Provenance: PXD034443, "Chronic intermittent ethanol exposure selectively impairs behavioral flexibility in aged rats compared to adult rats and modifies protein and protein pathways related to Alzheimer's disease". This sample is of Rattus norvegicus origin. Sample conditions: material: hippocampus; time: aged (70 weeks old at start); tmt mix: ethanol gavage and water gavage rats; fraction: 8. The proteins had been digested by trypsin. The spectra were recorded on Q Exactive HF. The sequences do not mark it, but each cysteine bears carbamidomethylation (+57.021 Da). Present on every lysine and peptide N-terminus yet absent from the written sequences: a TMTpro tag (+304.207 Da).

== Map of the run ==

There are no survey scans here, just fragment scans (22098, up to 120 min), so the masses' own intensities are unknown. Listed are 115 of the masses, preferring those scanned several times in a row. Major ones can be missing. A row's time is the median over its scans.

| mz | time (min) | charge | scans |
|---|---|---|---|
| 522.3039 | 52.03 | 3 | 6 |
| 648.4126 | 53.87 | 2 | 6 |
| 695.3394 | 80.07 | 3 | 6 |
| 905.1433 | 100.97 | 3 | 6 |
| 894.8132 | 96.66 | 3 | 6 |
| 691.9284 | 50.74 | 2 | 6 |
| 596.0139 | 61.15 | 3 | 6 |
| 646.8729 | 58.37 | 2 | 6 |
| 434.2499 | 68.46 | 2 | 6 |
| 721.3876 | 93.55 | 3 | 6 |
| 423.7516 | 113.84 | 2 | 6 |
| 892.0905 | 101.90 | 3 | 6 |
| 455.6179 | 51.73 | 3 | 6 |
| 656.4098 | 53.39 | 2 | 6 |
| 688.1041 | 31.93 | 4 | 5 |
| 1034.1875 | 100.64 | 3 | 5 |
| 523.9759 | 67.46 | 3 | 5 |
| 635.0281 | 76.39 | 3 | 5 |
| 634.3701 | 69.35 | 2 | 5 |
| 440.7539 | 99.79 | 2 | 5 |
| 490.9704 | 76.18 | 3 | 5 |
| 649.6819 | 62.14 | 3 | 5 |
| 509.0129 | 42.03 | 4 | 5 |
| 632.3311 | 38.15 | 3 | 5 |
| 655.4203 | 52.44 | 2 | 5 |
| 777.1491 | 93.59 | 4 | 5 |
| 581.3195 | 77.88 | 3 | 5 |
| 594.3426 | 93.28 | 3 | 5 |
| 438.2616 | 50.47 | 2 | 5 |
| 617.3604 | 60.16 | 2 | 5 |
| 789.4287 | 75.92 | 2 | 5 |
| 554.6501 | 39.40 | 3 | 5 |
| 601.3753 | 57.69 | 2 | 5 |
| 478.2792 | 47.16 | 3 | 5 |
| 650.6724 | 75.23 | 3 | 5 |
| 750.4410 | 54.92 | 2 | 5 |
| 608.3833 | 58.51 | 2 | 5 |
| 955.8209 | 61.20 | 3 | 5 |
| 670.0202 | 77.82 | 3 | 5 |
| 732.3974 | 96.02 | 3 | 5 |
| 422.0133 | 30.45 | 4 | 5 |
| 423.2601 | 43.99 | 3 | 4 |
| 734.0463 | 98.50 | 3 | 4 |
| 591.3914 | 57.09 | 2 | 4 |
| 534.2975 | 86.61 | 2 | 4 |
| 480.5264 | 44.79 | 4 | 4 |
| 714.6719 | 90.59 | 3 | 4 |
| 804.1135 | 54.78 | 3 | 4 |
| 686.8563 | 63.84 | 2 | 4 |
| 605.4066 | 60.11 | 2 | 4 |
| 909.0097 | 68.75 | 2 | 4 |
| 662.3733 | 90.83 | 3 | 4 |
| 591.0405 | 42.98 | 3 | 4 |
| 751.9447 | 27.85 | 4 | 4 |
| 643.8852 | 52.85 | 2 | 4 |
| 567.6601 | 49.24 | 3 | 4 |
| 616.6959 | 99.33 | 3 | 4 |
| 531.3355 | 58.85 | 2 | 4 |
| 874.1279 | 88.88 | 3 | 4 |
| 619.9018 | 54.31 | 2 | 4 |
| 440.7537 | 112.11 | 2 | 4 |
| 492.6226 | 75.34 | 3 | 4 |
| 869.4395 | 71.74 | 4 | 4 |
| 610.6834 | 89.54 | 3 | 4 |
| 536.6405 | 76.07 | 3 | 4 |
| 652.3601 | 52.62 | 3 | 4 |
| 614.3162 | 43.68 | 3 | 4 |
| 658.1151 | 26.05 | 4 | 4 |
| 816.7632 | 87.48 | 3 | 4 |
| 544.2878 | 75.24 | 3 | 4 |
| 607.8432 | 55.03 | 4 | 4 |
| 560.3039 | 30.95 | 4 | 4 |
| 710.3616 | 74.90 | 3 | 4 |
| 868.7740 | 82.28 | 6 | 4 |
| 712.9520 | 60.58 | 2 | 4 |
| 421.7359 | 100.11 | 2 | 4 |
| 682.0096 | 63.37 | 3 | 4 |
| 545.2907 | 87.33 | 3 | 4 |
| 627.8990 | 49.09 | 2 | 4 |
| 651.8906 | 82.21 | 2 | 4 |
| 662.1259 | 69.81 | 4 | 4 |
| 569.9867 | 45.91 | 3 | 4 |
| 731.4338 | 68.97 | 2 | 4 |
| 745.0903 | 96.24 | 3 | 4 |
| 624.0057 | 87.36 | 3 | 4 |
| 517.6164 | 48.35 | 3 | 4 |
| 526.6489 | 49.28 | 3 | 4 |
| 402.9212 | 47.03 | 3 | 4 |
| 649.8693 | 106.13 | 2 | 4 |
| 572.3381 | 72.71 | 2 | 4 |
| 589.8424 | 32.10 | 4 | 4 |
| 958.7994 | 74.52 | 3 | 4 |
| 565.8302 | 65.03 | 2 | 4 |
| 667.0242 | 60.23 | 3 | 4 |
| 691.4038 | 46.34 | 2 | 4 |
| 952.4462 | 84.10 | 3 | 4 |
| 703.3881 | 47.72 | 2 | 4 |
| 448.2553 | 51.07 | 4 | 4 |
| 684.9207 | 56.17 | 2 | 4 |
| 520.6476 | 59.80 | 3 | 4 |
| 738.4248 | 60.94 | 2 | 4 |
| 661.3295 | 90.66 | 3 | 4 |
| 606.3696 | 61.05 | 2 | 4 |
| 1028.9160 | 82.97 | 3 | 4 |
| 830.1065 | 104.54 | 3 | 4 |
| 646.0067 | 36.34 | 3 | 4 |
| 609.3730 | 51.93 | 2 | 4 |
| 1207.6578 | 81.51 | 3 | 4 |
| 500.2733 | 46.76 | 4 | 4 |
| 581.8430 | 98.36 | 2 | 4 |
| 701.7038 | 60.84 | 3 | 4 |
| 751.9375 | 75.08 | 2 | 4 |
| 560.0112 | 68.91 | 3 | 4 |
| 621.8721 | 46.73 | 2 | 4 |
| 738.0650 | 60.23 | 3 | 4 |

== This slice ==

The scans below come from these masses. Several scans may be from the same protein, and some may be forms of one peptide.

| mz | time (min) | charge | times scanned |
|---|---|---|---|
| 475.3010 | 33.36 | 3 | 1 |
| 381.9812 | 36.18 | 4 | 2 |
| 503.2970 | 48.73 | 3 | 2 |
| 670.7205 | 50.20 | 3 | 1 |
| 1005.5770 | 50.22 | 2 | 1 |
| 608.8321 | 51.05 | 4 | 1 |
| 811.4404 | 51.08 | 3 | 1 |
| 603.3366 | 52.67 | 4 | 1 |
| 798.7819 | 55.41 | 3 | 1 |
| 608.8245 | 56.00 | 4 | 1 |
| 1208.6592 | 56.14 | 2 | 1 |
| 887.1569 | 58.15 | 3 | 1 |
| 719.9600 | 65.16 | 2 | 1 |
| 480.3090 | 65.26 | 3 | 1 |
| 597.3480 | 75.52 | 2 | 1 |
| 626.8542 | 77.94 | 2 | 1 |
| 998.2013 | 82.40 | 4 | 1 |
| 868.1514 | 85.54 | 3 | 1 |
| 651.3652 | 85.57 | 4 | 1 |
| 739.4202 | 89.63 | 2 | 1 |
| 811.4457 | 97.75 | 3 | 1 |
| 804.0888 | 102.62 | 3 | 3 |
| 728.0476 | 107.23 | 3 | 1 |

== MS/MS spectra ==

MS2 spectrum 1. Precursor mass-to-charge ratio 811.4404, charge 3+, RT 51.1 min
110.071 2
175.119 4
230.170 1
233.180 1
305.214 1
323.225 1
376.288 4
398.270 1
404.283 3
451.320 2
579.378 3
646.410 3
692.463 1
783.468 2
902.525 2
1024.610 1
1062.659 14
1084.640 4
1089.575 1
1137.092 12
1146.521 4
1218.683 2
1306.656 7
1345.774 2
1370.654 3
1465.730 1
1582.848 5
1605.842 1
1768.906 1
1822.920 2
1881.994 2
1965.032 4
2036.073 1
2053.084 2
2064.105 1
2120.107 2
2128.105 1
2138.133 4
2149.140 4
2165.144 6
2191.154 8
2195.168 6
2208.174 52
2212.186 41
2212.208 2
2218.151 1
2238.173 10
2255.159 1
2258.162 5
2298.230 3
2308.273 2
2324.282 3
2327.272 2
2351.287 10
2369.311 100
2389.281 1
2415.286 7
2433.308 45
Suggested sequence: VM[Oxidation]LGETNPADSKPGTIR with a sodium ion in place of a proton (+21.982 Da) (unlocalised) (tentative, 40%)
Protein: Nucleoside diphosphate kinase B (Nme2, P19804) (or a close relative), if the peptide is right
Peak assignments: 1062.659 -> y7, 1306.656 -> b10-CH4SO, 1965.032 -> y16-CH4SO, 376.288 -> a1, 175.119 -> y1, 404.283 -> b1, 1370.654 -> b10, 1881.994 -> y15, 1345.774 -> y10, 305.214 -> cleaved tag, 1768.906 -> y14

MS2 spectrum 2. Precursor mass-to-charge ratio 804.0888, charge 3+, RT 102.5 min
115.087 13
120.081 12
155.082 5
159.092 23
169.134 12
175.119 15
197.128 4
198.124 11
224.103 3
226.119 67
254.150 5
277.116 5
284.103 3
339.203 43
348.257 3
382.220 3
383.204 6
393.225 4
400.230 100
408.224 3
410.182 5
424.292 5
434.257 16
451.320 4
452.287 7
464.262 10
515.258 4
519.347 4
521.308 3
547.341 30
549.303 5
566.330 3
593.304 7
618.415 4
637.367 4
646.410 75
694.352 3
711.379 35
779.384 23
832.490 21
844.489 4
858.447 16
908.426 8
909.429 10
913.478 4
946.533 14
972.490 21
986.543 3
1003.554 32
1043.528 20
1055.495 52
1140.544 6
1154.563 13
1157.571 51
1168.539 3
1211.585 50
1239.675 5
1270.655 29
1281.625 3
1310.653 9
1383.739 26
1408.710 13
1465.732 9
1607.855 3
Suggested sequence: Q[Deamidated]IVWNGPVGVFEWEAFAR (firm, 99%)
Protein: Phosphoglycerate kinase 1 (Pgk1, P16617)
Peak assignments: 646.410 -> b3, 1055.495 -> y8, 1211.585 -> y10, 1003.554 -> b6, 547.341 -> b2, 779.384 -> y6, 159.092 -> imm W, 832.490 -> b4, 434.257 -> b1, 175.119 -> y1, 946.533 -> b5, 1154.563 -> y9, 169.134 -> int(PV-CO), 120.081 -> imm F, 464.262 -> y4, 1310.653 -> y11, 908.426 -> y7, 593.304 -> y5, 1239.675 -> b9-NH3, 254.150 -> int(GPV), 155.082 -> int(GP), 618.415 -> a3, 519.347 -> a2, 197.128 -> int(PV), 393.225 -> y3

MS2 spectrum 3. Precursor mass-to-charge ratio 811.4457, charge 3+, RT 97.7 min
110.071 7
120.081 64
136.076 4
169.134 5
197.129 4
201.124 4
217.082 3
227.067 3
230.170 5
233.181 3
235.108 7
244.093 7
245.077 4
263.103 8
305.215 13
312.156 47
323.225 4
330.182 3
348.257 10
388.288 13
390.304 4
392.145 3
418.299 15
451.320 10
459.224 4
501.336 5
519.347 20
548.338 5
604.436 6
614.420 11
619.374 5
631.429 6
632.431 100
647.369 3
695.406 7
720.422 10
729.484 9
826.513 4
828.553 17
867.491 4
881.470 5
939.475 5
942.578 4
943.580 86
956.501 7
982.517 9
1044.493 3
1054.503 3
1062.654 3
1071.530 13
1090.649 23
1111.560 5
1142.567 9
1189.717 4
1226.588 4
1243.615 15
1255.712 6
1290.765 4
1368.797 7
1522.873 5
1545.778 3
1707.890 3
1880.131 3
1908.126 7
Suggested sequence: ITLPVDFVTADKFDEN (firm, 99%)
Protein: Phosphoglycerate kinase 1 (Pgk1, P16617)
Peak assignments: 632.431 -> b3, 943.580 -> b6, 120.081 -> imm F, 312.156 -> int(PVD), 1090.649 -> b7, 519.347 -> b2, 828.553 -> b5, 1243.615 -> y8, 418.299 -> b1, 305.215 -> cleaved tag, 1071.530 -> y6, 614.420 -> b3-H2O, 720.422 -> int(TADK), 1142.567 -> y7, 729.484 -> b4, 263.103 -> int(DF), 956.501 -> y5, 235.108 -> int(DF-CO), 244.093 -> y2-H2O, 695.406 -> int(DKF), 604.436 -> a3, 548.338 -> int(DK), 939.475 -> y5-NH3, 619.374 -> int(ADK), 169.134 -> int(PV-CO), 501.336 -> b2-H2O, 245.077 -> y2-NH3, 1290.765 -> b9, 459.224 -> int(PVDF), 1189.717 -> b8, 1226.588 -> y8-NH3, 197.129 -> int(PV), 390.304 -> a1, 201.124 -> int(VT), 1062.654 -> a7, 1054.503 -> y6-NH3, 392.145 -> int(FDE)

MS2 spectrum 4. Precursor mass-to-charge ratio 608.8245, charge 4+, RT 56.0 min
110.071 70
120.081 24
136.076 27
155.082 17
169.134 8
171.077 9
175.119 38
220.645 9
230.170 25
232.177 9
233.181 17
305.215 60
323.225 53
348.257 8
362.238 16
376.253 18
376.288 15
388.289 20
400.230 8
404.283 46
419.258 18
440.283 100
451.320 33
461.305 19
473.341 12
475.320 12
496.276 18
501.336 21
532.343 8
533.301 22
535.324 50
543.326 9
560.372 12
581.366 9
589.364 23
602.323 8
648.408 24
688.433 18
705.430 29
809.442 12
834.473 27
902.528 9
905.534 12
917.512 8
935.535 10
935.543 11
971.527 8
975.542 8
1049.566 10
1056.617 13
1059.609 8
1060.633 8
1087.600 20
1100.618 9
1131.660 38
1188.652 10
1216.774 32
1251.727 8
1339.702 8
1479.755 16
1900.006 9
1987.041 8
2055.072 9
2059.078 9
Suggested sequence: VMLGETNPADSKPGTIR with a calcium ion in place of two protons (+37.947 Da) (unlocalised) (good, 90%)
Protein: Nucleoside diphosphate kinase B (Nme2, P19804) (or a close relative)
Peak assignments: 305.215 -> cleaved tag, 535.324 -> b2, 404.283 -> b1, 175.119 -> y1, 705.430 -> b4, 834.473 -> b5, 648.408 -> b3, 688.433 -> int(KPGT), 1479.755 -> y11-H2O, 376.288 -> a1, 1049.566 -> b7, 543.326 -> y5, 917.512 -> b6-H2O

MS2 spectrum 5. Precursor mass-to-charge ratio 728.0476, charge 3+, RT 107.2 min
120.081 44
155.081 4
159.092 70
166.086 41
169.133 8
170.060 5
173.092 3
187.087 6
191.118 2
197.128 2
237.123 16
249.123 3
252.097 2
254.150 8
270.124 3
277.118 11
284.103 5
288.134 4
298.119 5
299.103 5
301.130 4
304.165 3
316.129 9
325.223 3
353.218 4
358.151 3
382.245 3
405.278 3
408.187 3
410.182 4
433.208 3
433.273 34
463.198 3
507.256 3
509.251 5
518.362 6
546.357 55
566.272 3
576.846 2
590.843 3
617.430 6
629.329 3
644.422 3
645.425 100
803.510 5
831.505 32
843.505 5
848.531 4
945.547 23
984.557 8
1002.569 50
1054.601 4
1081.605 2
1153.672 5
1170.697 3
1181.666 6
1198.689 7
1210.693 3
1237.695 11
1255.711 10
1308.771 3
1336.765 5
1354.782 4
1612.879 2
Suggested sequence: QIVWNGPVGVFEWEAF (firm, 99%)
Protein: Phosphoglycerate kinase 1 (Pgk1, P16617)
Peak assignments: 645.425 -> b3, 159.092 -> imm W, 546.357 -> b2, 1002.569 -> b6, 120.081 -> imm F, 166.086 -> y1, 433.273 -> b1, 831.505 -> b4, 945.547 -> b5, 237.123 -> y2, 1237.695 -> b9-H2O, 277.118 -> int(FE), 1255.711 -> b9, 316.129 -> int(EW), 169.133 -> int(PV-CO), 254.150 -> int(GPV), 984.557 -> b6-H2O, 1198.689 -> b8, 617.430 -> a3, 1181.666 -> b8-NH3, 518.362 -> a2, 803.510 -> a4, 1336.765 -> b10-H2O, 298.119 -> int(EW-H2O), 1354.782 -> b10, 155.081 -> int(GP), 301.130 -> int(WN), 353.218 -> int(PVGV), 288.134 -> int(EW-CO), 358.151 -> int(WNG), 629.329 -> int(PVGVFE), 1170.697 -> a8, 463.198 -> int(FEW), 304.165 -> int(GVF), 249.123 -> int(FE-CO), 405.278 -> a1, 433.208 -> int(GVFE), 197.128 -> int(PV), 1081.605 -> b7-H2O, 1612.879 -> b12-H2O

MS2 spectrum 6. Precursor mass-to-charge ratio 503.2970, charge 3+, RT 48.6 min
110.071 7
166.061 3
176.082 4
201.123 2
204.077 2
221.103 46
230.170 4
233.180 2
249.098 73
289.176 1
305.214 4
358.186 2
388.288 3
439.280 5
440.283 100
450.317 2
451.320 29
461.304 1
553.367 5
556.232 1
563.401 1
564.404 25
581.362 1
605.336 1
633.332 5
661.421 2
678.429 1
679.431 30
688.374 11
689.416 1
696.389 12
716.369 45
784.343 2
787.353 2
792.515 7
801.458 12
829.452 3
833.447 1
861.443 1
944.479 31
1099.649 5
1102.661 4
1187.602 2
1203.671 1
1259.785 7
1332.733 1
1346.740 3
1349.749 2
Suggested sequence: Q[Ammonia-loss]HYIDLK (fair, 65%)
Protein: Nucleoside diphosphate kinase B (Nme2, P19804), if the peptide is right
Peak assignments: 716.369 -> b3, 944.479 -> b5, 679.431 -> y3, 451.320 -> y1, 564.404 -> y2, 801.458 -> a4, 688.374 -> a3, 792.515 -> y4, 110.071 -> imm H, 305.214 -> cleaved tag, 829.452 -> b4, 661.421 -> y3-H2O

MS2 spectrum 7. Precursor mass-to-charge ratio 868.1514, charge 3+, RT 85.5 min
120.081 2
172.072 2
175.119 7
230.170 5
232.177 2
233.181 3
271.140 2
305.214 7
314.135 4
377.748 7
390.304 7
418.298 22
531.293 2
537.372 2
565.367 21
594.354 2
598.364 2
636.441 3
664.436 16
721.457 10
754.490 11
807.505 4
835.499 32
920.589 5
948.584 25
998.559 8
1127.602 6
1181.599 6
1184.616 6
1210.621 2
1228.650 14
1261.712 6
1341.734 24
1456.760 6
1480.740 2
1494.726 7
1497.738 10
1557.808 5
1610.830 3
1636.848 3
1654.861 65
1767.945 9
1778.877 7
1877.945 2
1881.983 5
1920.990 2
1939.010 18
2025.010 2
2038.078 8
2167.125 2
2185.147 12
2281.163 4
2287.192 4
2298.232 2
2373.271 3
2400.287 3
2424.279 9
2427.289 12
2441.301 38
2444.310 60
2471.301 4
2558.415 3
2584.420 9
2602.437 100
Suggested sequence: LFVGNLPTDITEEDFKR (firm, 99%)
Protein: Paraspeckle component 1 (Pspc1, Q4KLH4)
Peak assignments: 2602.437 -> parent, 1654.861 -> y11, 835.499 -> b5, 948.584 -> b6, 1341.734 -> y8, 418.298 -> b1, 565.367 -> b2, 1939.010 -> y14, 664.436 -> b3, 1228.650 -> y7, 2185.147 -> y16, 754.490 -> y3, 721.457 -> b4, 1767.945 -> y12, 2038.078 -> y15, 998.559 -> y5, 305.214 -> cleaved tag, 390.304 -> a1, 377.748 -> y3²⁺, 175.119 -> y1, 1261.712 -> b9, 1456.760 -> y9, 1127.602 -> y6, 1557.808 -> y10, 920.589 -> a6, 1881.983 -> y13, 314.135 -> int(PTD), 807.505 -> a5, 1636.848 -> y11-H2O, 636.441 -> a3, 537.372 -> a2, 120.081 -> imm F, 2167.125 -> y16-H2O, 172.072 -> int(GN), 271.140 -> int(VGN), 1920.990 -> y14-H2O

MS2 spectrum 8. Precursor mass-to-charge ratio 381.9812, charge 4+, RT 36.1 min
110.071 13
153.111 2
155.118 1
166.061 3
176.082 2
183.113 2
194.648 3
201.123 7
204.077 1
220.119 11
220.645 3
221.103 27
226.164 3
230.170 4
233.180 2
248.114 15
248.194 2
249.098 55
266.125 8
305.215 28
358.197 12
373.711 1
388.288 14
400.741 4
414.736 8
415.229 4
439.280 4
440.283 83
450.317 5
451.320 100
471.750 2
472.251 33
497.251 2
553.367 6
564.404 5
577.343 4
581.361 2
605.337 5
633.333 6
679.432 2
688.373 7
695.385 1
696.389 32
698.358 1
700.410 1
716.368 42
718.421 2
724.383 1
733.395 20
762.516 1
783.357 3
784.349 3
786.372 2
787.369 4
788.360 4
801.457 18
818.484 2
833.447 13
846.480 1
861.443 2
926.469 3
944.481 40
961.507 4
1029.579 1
Suggested sequence: QHYIDLK (good, 90%)
Protein: Nucleoside diphosphate kinase B (Nme2, P19804)
Peak assignments: 451.320 -> y1, 716.368 -> b3-NH3, 944.481 -> b5-NH3, 472.251 -> b5-H2O²⁺, 305.215 -> cleaved tag, 733.395 -> b3, 110.071 -> imm H, 358.197 -> b3-H2O²⁺, 414.736 -> b4-H2O²⁺, 564.404 -> y2, 961.507 -> b5, 415.229 -> b4-NH3²⁺, 226.164 -> y1²⁺, 679.432 -> y3, 818.484 -> a4, 846.480 -> b4

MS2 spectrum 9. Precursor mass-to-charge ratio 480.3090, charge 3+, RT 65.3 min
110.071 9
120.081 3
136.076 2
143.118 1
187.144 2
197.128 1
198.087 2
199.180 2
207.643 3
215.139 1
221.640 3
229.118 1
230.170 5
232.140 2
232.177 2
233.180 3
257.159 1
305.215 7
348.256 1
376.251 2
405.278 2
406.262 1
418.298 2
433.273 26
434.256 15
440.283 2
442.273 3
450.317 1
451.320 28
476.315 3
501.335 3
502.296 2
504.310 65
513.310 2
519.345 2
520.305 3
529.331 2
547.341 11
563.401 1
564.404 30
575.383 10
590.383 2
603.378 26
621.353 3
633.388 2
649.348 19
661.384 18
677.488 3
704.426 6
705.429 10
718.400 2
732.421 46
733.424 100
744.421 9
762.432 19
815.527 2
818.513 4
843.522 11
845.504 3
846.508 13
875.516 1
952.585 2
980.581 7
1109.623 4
Suggested sequence: EINTILK (tentative, 50%); or GASEIILK (speculative, 20%); or GASEILLK (speculative, 15%)
Peak assignments under the best match: 564.404 -> y2, 451.320 -> y1, 762.432 -> b4, 661.384 -> b3, 434.256 -> b1, 547.341 -> b2, 744.421 -> b4-H2O, 305.215 -> cleaved tag, 677.488 -> y3, 519.345 -> a2, 633.388 -> a3, 529.331 -> b2-H2O, 875.516 -> b5, 406.262 -> a1

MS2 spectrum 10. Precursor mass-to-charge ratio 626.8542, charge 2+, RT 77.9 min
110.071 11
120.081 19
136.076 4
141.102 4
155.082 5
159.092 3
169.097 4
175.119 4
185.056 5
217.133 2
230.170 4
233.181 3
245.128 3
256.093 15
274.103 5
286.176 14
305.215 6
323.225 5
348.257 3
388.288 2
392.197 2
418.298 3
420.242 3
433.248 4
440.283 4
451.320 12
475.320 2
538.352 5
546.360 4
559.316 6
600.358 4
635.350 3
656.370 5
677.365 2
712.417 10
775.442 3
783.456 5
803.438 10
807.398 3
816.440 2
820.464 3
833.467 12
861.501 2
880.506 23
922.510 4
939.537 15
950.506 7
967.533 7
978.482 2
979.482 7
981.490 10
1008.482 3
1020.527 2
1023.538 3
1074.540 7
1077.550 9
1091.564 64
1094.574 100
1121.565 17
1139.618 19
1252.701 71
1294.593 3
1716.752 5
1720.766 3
Suggested sequence: DRPFFPGL (good, 95%)
Protein: Nucleoside diphosphate kinase B (Nme2, P19804)
Peak assignments: 1252.701 -> parent, 120.081 -> imm F, 939.537 -> a5, 286.176 -> y3, 833.467 -> y7, 803.438 -> b4-NH3, 950.506 -> b5-NH3, 967.533 -> b5, 305.215 -> cleaved tag, 559.316 -> b2-NH3, 656.370 -> b3-NH3, 433.248 -> y4, 420.242 -> b1, 820.464 -> b4, 816.440 -> y7-NH3, 677.365 -> y6

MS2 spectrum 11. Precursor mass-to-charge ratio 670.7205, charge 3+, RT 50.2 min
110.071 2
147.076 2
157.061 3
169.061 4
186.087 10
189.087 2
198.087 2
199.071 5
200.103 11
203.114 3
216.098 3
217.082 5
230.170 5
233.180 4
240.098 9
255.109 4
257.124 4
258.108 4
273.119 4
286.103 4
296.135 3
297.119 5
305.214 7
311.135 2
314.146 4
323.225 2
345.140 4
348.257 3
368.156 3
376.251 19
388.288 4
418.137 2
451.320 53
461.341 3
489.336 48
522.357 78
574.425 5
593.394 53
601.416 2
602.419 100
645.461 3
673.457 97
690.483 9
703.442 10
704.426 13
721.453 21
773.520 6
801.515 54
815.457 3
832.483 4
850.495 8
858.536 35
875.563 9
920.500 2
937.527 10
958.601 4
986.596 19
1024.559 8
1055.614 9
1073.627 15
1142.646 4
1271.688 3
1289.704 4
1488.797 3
Suggested sequence: ALLAQGQSSEQAAK (firm, 99%)
Protein: Protein deacetylase HDAC6 (Hdac6, A0A8I6GM68)
Peak assignments: 602.419 -> b3, 673.457 -> b4, 522.357 -> y2, 801.515 -> b5, 593.394 -> y3, 451.320 -> y1, 489.336 -> b2, 858.536 -> b6, 721.453 -> y4, 986.596 -> b7, 376.251 -> b1, 1073.627 -> b8, 704.426 -> y4-NH3, 200.103 -> int(AQ), 186.087 -> int(QG), 937.527 -> y6, 703.442 -> y4-H2O, 1055.614 -> b8-H2O, 240.098 -> int(EQ-H2O), 850.495 -> y5, 1024.559 -> y7, 305.214 -> cleaved tag, 773.520 -> a5, 574.425 -> a3, 217.082 -> int(SE), 199.071 -> int(SE-H2O), 258.108 -> int(EQ), 257.124 -> int(AQG), 273.119 -> int(GQS), 958.601 -> a7, 255.109 -> int(GQS-H2O), 1142.646 -> b9-H2O, 1289.704 -> b10, 314.146 -> int(QGQ), 832.483 -> y5-H2O, 345.140 -> int(SEQ), 1271.688 -> b10-H2O, 1488.797 -> b12, 348.257 -> a1, 216.098 -> int(QS), 461.341 -> a2, 645.461 -> a4, 198.087 -> int(QS-H2O), 920.500 -> y6-NH3, 189.087 -> int(SE-CO)

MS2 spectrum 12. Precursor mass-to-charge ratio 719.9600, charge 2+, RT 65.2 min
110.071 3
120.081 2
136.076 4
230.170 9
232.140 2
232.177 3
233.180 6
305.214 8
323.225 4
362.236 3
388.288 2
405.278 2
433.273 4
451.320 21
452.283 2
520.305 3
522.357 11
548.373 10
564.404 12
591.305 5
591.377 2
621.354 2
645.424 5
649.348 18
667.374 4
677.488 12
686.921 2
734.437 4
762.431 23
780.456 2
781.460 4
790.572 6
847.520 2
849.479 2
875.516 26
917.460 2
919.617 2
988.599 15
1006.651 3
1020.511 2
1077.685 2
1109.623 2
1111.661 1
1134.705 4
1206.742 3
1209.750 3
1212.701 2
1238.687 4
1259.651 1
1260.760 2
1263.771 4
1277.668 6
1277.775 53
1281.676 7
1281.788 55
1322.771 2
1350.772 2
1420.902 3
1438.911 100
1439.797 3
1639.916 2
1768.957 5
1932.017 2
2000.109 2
Suggested sequence: GASEIILK (tentative, 55%); or GASEILLK (tentative, 40%)
I/L variants: identical fragment masses.
Protein: Plasma membrane calcium-transporting ATPase 1 (Atp2b1, P11505) (or a close relative)
Peak assignments under the best match: 1438.911 -> parent, 875.516 -> b6, 762.431 -> b5, 451.320 -> y1, 649.348 -> b4, 988.599 -> b7, 677.488 -> y3, 564.404 -> y2, 305.214 -> cleaved tag, 790.572 -> y4, 734.437 -> a5, 433.273 -> b2, 362.236 -> b1, 520.305 -> b3, 1006.651 -> y6, 621.354 -> a4, 919.617 -> y5, 847.520 -> a6, 1077.685 -> y7, 405.278 -> a2

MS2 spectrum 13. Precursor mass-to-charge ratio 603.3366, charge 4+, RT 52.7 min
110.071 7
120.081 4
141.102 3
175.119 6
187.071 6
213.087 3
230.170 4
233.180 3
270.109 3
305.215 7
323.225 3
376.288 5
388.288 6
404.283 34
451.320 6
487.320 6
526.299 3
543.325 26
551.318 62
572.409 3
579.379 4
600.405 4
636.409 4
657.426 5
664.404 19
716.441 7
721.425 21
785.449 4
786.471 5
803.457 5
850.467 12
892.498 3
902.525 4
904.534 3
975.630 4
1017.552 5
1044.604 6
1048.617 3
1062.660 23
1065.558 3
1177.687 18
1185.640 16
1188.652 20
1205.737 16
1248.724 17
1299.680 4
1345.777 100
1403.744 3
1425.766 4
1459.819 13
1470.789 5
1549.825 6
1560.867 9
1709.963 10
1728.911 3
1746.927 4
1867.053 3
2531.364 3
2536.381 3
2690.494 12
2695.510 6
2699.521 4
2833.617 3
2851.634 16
Against scan 4, the neutral mass is about 21.95 Da lighter. The peaks in common include scan 4's b1, y1 and y5.
Suggested sequence: VM[Oxidation]LGETNPADSKPGTIR (firm, 99%)
Protein: Nucleoside diphosphate kinase B (Nme2, P19804) (or a close relative)
Peak assignments: 1345.777 -> y10, 551.318 -> b2, 404.283 -> b1, 543.325 -> y5, 1062.660 -> y7, 721.425 -> b4, 664.404 -> b3, 1177.687 -> y8, 1248.724 -> y9, 1459.819 -> y11, 850.467 -> b5, 1560.867 -> y12, 305.215 -> cleaved tag, 187.071 -> int(GE), 175.119 -> y1, 487.320 -> b2-CH4SO, 803.457 -> int(PADSK), 376.288 -> a1, 657.426 -> b4-CH4SO, 786.471 -> b5-CH4SO, 600.405 -> b3-CH4SO, 636.409 -> a3, 975.630 -> y6, 1746.927 -> y14, 1065.558 -> b7, 1728.911 -> y14-H2O, 526.299 -> y5-NH3

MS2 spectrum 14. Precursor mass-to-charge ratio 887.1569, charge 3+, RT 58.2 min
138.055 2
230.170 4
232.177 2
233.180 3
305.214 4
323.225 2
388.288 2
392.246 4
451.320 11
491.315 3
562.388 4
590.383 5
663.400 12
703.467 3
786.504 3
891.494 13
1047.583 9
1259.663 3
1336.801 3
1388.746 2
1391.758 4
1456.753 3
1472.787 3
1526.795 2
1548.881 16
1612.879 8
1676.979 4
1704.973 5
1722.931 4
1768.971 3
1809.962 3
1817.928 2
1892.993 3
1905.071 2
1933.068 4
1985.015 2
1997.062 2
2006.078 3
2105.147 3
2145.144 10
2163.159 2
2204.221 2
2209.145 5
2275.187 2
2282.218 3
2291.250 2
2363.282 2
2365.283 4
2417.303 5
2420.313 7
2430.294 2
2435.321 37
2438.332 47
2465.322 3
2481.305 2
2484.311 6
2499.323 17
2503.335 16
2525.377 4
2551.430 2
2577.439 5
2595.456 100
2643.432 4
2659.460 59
Suggested sequence: SVVLM[Oxidation]SHLGRPDGVPMPDK (firm, 99%)
Protein: Phosphoglycerate kinase 1 (Pgk1, P16617)
Peak assignments: 2659.460 -> parent, 1548.881 -> b12-CH4SO, 891.494 -> y5, 663.400 -> y3, 451.320 -> y1, 2145.144 -> b18-CH4SO, 1047.583 -> y7, 1612.879 -> b12, 590.383 -> b3, 2209.145 -> b18, 1704.973 -> b14-CH4SO, 1722.931 -> y13, 305.214 -> cleaved tag, 562.388 -> a3, 1933.068 -> b16-CH4SO, 392.246 -> b1, 1768.971 -> b14, 491.315 -> b2, 1259.663 -> y9, 703.467 -> b4, 1809.962 -> y14, 2006.078 -> y16-CH4SO, 1472.787 -> y11, 786.504 -> b5-CH4SO, 2105.147 -> y17-CH4SO, 1892.993 -> y15-CH4SO, 1336.801 -> b10-CH4SO, 1997.062 -> b16, 2204.221 -> y18-CH4SO

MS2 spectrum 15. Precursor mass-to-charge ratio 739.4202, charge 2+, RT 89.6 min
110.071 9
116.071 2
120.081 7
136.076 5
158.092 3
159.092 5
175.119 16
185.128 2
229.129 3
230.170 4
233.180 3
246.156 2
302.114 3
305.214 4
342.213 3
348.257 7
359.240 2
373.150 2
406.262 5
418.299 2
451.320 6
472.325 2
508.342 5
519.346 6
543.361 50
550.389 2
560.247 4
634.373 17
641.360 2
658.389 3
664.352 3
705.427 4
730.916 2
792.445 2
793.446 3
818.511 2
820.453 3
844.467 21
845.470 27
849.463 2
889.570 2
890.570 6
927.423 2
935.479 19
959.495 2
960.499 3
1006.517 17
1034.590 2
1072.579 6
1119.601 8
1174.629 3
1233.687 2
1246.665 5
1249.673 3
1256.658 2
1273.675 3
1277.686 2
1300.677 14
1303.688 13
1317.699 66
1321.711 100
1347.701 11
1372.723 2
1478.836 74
Suggested sequence: TLDWDALLAR (firm, 99%)
Protein: Serine/threonine-protein kinase N1 (Pkn1, Q63433)
Peak assignments: 543.361 -> y5, 844.467 -> y7, 935.479 -> b5, 634.373 -> b3, 1006.517 -> b6, 175.119 -> y1, 1119.601 -> b7, 1072.579 -> y9, 519.346 -> b2, 406.262 -> b1, 159.092 -> imm W, 305.214 -> cleaved tag, 658.389 -> y6, 342.213 -> y3-NH3, 820.453 -> b4, 229.129 -> y2-NH3, 158.092 -> y1-NH3, 246.156 -> y2, 373.150 -> int(WDA), 359.240 -> y3, 472.325 -> y4, 959.495 -> y8, 641.360 -> y6-NH3

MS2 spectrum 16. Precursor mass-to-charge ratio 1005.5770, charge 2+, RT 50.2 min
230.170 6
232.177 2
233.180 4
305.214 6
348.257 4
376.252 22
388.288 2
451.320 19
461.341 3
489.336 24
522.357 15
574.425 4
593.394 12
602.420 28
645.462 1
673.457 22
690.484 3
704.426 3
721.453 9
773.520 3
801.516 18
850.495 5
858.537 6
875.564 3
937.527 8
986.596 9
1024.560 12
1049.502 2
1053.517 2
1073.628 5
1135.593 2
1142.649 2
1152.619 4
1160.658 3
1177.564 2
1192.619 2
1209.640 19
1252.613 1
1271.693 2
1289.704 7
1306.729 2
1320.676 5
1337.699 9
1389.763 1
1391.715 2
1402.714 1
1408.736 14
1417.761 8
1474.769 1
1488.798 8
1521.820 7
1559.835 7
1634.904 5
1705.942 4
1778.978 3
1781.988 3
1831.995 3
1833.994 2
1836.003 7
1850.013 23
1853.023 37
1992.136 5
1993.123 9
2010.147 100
The same neutral mass as scan 11, in a different charge state and at about the same time. The peaks in common include that scan's b12, y1, y2, y3, y4, y5, y6 and y7.
Suggested sequence: ALLAQGQSSEQAAK (firm, 99%)
Protein: Protein deacetylase HDAC6 (Hdac6, A0A8I6GM68)
Peak assignments: 2010.147 -> parent, 602.420 -> b3, 489.336 -> b2, 673.457 -> b4, 376.252 -> b1, 1209.640 -> y9, 451.320 -> y1, 801.516 -> b5, 522.357 -> y2, 1408.736 -> y11, 1024.560 -> y7, 593.394 -> y3, 1337.699 -> y10, 986.596 -> b7, 721.453 -> y4, 1417.761 -> b11, 1488.798 -> b12, 937.527 -> y6, 1289.704 -> b10, 1559.835 -> b13, 1521.820 -> y12, 858.537 -> b6, 305.214 -> cleaved tag, 1073.628 -> b8, 1320.676 -> y10-NH3, 1634.904 -> y13, 850.495 -> y5, 348.257 -> a1, 1152.619 -> y8, 574.425 -> a3, 461.341 -> a2, 1160.658 -> b9, 704.426 -> y4-NH3, 773.520 -> a5, 1135.593 -> y8-NH3, 1142.649 -> b9-H2O, 1391.715 -> y11-NH3, 1192.619 -> y9-NH3, 1271.693 -> b10-H2O, 1389.763 -> a11, 645.462 -> a4

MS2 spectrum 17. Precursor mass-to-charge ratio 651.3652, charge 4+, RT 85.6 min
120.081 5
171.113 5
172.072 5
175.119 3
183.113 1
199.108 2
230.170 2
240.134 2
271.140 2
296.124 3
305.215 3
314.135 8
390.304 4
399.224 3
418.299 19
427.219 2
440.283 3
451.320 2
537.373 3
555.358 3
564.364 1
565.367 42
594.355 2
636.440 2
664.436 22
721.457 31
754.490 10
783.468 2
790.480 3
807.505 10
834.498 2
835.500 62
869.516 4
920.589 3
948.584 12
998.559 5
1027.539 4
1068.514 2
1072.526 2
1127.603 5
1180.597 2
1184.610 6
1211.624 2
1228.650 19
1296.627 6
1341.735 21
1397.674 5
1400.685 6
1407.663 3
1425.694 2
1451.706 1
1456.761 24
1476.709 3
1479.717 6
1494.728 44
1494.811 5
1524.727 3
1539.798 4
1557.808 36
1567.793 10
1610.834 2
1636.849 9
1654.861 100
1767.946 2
Same neutral mass as scan 7, at another charge and at about the same time. The peaks in common include scan 7's y5, y6, y7, y8, y9, y10, y11 and y12.
Suggested sequence: LFVGNLPTDITEEDFKR (firm, 99%)
Protein: Paraspeckle component 1 (Pspc1, Q4KLH4)
Peak assignments: 1654.861 -> y11, 835.500 -> b5, 565.367 -> b2, 1557.808 -> y10, 721.457 -> b4, 1456.761 -> y9, 664.436 -> b3, 1341.735 -> y8, 1228.650 -> y7, 418.299 -> b1, 948.584 -> b6, 754.490 -> y3, 807.505 -> a5, 1636.849 -> y11-H2O, 314.135 -> int(PTD), 172.072 -> int(GN), 1127.603 -> y6, 998.559 -> y5, 171.113 -> int(PT-CO), 120.081 -> imm F, 390.304 -> a1, 1539.798 -> y10-H2O, 869.516 -> y4, 305.215 -> cleaved tag, 175.119 -> y1, 920.589 -> a6, 296.124 -> int(PTD-H2O), 537.373 -> a2, 199.108 -> int(PT), 271.140 -> int(VGN), 636.440 -> a3, 1767.946 -> y12, 427.219 -> int(LPTD), 1211.624 -> y7-NH3

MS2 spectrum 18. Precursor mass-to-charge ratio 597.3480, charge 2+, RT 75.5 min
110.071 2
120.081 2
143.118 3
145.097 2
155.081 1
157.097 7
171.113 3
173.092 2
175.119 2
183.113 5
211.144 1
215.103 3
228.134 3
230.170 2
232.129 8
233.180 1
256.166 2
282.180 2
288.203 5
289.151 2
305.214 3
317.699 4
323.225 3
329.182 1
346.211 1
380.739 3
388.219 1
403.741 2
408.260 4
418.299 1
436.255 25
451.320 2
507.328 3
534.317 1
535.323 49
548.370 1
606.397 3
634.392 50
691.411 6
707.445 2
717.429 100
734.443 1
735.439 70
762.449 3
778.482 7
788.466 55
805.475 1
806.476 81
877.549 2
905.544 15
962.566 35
Suggested sequence: MVVTAVGVN (firm, 99%)
Protein: Plasma membrane calcium-transporting ATPase 1 (Atp2b1, P11505) (or a close relative)
Peak assignments: 717.429 -> b4-H2O, 806.476 -> b5, 735.439 -> b4, 788.466 -> b5-H2O, 634.392 -> b3, 535.323 -> b2, 962.566 -> b7, 436.255 -> b1, 905.544 -> b6, 232.129 -> y2, 157.097 -> int(VG), 778.482 -> a5, 408.260 -> a1, 143.118 -> int(AV-CO), 507.328 -> a2, 228.134 -> int(AVG), 171.113 -> int(AV), 305.214 -> cleaved tag, 215.103 -> y2-NH3, 606.397 -> a3, 256.166 -> int(VGV), 877.549 -> a6, 289.151 -> y3, 173.092 -> int(TA), 707.445 -> a4, 145.097 -> int(TA-CO), 388.219 -> y4, 155.081 -> int(TA-H2O), 329.182 -> int(TAVG)

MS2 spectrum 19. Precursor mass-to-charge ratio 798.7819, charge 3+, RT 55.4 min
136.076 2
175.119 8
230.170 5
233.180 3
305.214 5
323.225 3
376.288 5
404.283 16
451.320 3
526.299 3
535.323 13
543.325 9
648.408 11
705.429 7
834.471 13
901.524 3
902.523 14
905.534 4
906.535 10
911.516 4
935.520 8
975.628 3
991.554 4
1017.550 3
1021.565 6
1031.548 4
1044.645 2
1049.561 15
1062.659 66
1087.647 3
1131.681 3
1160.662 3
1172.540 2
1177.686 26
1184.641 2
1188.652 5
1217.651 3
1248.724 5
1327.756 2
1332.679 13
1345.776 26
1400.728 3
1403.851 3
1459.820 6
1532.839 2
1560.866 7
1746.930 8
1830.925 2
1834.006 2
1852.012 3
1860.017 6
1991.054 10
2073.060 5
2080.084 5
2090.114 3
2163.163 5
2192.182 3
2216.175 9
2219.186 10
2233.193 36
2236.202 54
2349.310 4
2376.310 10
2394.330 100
Against scan 13, the neutral mass is about 15.99 Da lighter. Recurring here: that scan's y6, y7, y8, y9, y10, y11, y12 and y14. Moved by the same mass: scan 13's b2 to 535.323, b3 to 648.408, b4 to 705.429, b5 to 834.471, b7 to 1049.561.
Suggested sequence: VMLGETNPADSKPGTIR (firm, 99%)
Protein: Nucleoside diphosphate kinase B (Nme2, P19804) (or a close relative)
Peak assignments: 2394.330 -> parent, 1062.659 -> y7, 1345.776 -> y10, 1177.686 -> y8, 404.283 -> b1, 1049.561 -> b7, 834.471 -> b5, 535.323 -> b2, 1332.679 -> b10, 648.408 -> b3, 1991.054 -> y16, 543.325 -> y5, 935.520 -> b6, 1746.930 -> y14, 175.119 -> y1, 705.429 -> b4, 1560.866 -> y12, 1459.820 -> y11, 1860.017 -> y15, 1021.565 -> a7, 305.214 -> cleaved tag, 376.288 -> a1, 1248.724 -> y9, 1031.548 -> b7-H2O, 1217.651 -> b9, 1160.662 -> y8-NH3, 975.628 -> y6, 526.299 -> y5-NH3, 2090.114 -> b15-NH3, 1852.012 -> b12, 1834.006 -> b12-H2O, 1044.645 -> y7-H2O, 1327.756 -> y10-H2O

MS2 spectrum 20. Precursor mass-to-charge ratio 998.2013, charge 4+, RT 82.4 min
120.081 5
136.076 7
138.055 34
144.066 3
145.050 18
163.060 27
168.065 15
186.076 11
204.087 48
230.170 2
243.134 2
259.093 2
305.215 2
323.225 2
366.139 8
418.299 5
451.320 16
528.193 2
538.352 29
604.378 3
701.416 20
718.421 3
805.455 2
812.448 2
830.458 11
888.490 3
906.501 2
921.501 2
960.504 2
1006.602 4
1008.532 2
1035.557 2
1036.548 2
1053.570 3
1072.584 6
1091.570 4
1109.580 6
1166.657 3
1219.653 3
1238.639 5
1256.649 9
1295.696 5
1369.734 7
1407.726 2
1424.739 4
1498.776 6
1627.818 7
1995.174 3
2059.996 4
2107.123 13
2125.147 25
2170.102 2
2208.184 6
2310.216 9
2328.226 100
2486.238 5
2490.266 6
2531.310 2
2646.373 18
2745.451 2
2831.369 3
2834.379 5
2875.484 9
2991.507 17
Suggested sequence: LWN[Glycan:HexNAc2Hex9]STFLEEYSK (good, 90%)
Protein: Integrin subunit alpha 6 (Itga6, A0ABK0LL92)
Peak assignments: 2328.226 -> Y1, 204.087 -> HexNAc oxonium, 138.055 -> HexNAc fragment oxonium, 538.352 -> y2, 2125.147 -> Y0, 701.416 -> y3, 451.320 -> y1, 168.065 -> HexNAc-2H2O oxonium, 186.076 -> HexNAc-H2O oxonium, 830.458 -> y4, 366.139 -> HexHexNAc oxonium, 136.076 -> imm Y, 1072.584 -> y6, 120.081 -> imm F, 418.299 -> b1, 1295.696 -> b8, 1424.739 -> b9, 604.378 -> b2, 1166.657 -> b7, 144.066 -> HexNAc fragment oxonium, 888.490 -> b5-H2O, 718.421 -> b3, 1053.570 -> b6, 1219.653 -> y7, 2531.310 -> Y2, 1407.726 -> y9, 1035.557 -> b6-H2O, 906.501 -> b5, 528.193 -> Hex2HexNAc oxonium, 805.455 -> b4, 1036.548 -> b6-NH3, 305.215 -> cleaved tag, 812.448 -> y4-H2O, 259.093 -> int(EE), 243.134 -> int(LE)

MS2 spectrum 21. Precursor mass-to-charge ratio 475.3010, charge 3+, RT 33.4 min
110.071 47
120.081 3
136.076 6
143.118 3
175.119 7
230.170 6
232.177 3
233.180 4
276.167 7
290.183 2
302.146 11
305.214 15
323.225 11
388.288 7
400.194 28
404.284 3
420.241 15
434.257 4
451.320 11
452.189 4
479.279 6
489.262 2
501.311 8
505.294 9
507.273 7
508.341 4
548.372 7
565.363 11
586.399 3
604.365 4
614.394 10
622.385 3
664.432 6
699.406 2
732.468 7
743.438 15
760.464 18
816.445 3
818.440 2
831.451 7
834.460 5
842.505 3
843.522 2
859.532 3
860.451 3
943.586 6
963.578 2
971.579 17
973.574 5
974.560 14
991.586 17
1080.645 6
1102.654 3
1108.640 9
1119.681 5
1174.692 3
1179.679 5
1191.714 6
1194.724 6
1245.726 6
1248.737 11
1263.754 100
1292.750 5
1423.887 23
Suggested sequence: RGLEVNK (firm, 99%)
Protein: Coronin-1A (Coro1a, Q91ZN1)
Peak assignments: 1423.887 -> parent, 760.464 -> b4, 305.214 -> cleaved tag, 743.438 -> b4-NH3, 451.320 -> y1, 565.363 -> y2, 614.394 -> b3-NH3, 501.311 -> b2-NH3, 732.468 -> a4, 664.432 -> y3, 973.574 -> b6, 859.532 -> b5, 842.505 -> b5-NH3, 963.578 -> y6

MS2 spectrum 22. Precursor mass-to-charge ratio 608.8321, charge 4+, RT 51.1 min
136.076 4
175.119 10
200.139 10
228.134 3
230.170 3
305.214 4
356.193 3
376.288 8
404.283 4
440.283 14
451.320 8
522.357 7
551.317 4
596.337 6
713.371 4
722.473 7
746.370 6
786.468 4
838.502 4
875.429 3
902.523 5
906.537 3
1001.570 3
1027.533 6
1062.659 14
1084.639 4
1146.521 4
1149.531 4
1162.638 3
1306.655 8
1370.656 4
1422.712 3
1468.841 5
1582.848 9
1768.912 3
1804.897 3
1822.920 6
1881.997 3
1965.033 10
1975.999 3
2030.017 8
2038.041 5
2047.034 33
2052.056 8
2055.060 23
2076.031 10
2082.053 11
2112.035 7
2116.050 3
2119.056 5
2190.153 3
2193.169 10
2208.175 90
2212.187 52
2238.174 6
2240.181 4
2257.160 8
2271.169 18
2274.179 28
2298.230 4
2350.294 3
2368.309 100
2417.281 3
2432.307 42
Suggested sequence: VM[Oxidation]LGETNPADSKPGTIR and a sodium ion in place of a proton (+21.982 Da), position not fixed by the fragments (speculative, 35%)
Protein: Nucleoside diphosphate kinase B (Nme2, P19804) (or a close relative), if the peptide is right
Peak assignments: 2432.307 -> parent, 1062.659 -> y7, 175.119 -> y1, 1965.033 -> y16-CH4SO, 376.288 -> a1, 1306.655 -> b10-CH4SO, 551.317 -> b2, 404.283 -> b1, 1370.656 -> b10, 2240.181 -> b16-H2O, 305.214 -> cleaved tag, 1881.997 -> y15, 1768.912 -> y14

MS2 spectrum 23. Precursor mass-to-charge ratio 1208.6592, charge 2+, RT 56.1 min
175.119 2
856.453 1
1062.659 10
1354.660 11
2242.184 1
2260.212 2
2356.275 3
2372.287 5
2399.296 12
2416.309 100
Suggested sequence: VMLGETNPADSKPGTIR, carrying a sodium ion in place of a proton (+21.982 Da) at an undetermined site (tentative, 40%)
Protein: Nucleoside diphosphate kinase B (Nme2, P19804) (or a close relative), if the peptide is right
Peak assignments: 2416.309 -> parent, 1354.660 -> b10, 1062.659 -> y7, 175.119 -> y1, 2242.184 -> b16, 856.453 -> b5

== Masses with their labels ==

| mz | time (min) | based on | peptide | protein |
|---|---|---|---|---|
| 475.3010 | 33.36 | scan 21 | RGLEVNK | Coro1a |
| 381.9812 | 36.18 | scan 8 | QHYIDLK | Nme2 |
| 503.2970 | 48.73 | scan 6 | Q[Ammonia-loss]HYIDLK (uncertain) | Nme2, if the peptide is right |
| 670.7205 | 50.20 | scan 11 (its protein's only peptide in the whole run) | ALLAQGQSSEQAAK | Hdac6 (rests on one peptide) |
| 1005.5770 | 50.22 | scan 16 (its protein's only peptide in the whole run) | ALLAQGQSSEQAAK | Hdac6 (rests on one peptide) |
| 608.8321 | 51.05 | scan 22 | VM[Oxidation]LGETNPADSKPGTIR + a sodium ion in place of a proton (+21.982 Da) (site open) (only a guess) | Nme2 (or a close relative), if the peptide is right |
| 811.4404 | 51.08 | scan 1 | VM[Oxidation]LGETNPADSKPGTIR, carrying a sodium ion in place of a proton (+21.982 Da) at an undetermined site (only a guess) | Nme2 (or a close relative), if the peptide is right |
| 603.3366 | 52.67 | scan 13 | VM[Oxidation]LGETNPADSKPGTIR | Nme2 (or a close relative) |
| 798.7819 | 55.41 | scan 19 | VMLGETNPADSKPGTIR | Nme2 (or a close relative) |
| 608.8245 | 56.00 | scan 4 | VMLGETNPADSKPGTIR with a calcium ion in place of two protons (+37.947 Da); the site is not settled | Nme2 (or a close relative) |
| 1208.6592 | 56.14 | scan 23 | VMLGETNPADSKPGTIR plus a sodium ion in place of a proton (+21.982 Da), site not determined (only a guess) | Nme2 (or a close relative), if the peptide is right |
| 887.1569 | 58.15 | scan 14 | SVVLM[Oxidation]SHLGRPDGVPMPDK | Pgk1 |
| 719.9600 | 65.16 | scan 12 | GASEIILK (I or L uncertain) | Atp2b1 (or a close relative) |
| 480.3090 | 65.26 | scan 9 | EINTILK (uncertain) | - |
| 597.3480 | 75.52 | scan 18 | MVVTAVGVN | Atp2b1 (or a close relative) |
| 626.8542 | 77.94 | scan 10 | DRPFFPGL | Nme2 |
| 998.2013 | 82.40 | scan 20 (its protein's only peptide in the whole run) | LWN[Glycan:HexNAc2Hex9]STFLEEYSK | Itga6 (rests on one peptide) |
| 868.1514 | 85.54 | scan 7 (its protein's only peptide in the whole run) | LFVGNLPTDITEEDFKR | Pspc1 (rests on one peptide) |
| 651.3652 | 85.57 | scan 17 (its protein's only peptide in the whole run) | LFVGNLPTDITEEDFKR | Pspc1 (rests on one peptide) |
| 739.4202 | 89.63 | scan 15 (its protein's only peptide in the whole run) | TLDWDALLAR | Pkn1 (rests on one peptide) |
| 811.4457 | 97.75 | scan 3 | ITLPVDFVTADKFDEN | Pgk1 |
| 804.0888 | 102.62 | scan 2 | Q[Deamidated]IVWNGPVGVFEWEAFAR | Pgk1 |
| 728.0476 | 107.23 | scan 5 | QIVWNGPVGVFEWEAF | Pgk1 |

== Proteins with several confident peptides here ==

- Scans 2, 3, 5 and 14: 4 peptides of Phosphoglycerate kinase 1 (Pgk1, P16617). These scans cover residues 57-75, 280-295 and 333-350 of its 417 residues.
- Scans 4, 8, 10, 13 and 19: 3 peptides of Nucleoside diphosphate kinase B (Nme2, P19804). These scans cover residues 50-64 and 89-105 of its 152 residues. 1 of the peptides could also come from a close relative. Scans 1, 6, 22 and 23 may belong here too.
- Scans 12 and 18: 2 peptides of Plasma membrane calcium-transporting ATPase 1 (Atp2b1, P11505). These scans cover residues 273-281 and 602-609 of its 1220 residues. Each could also come from a close relative.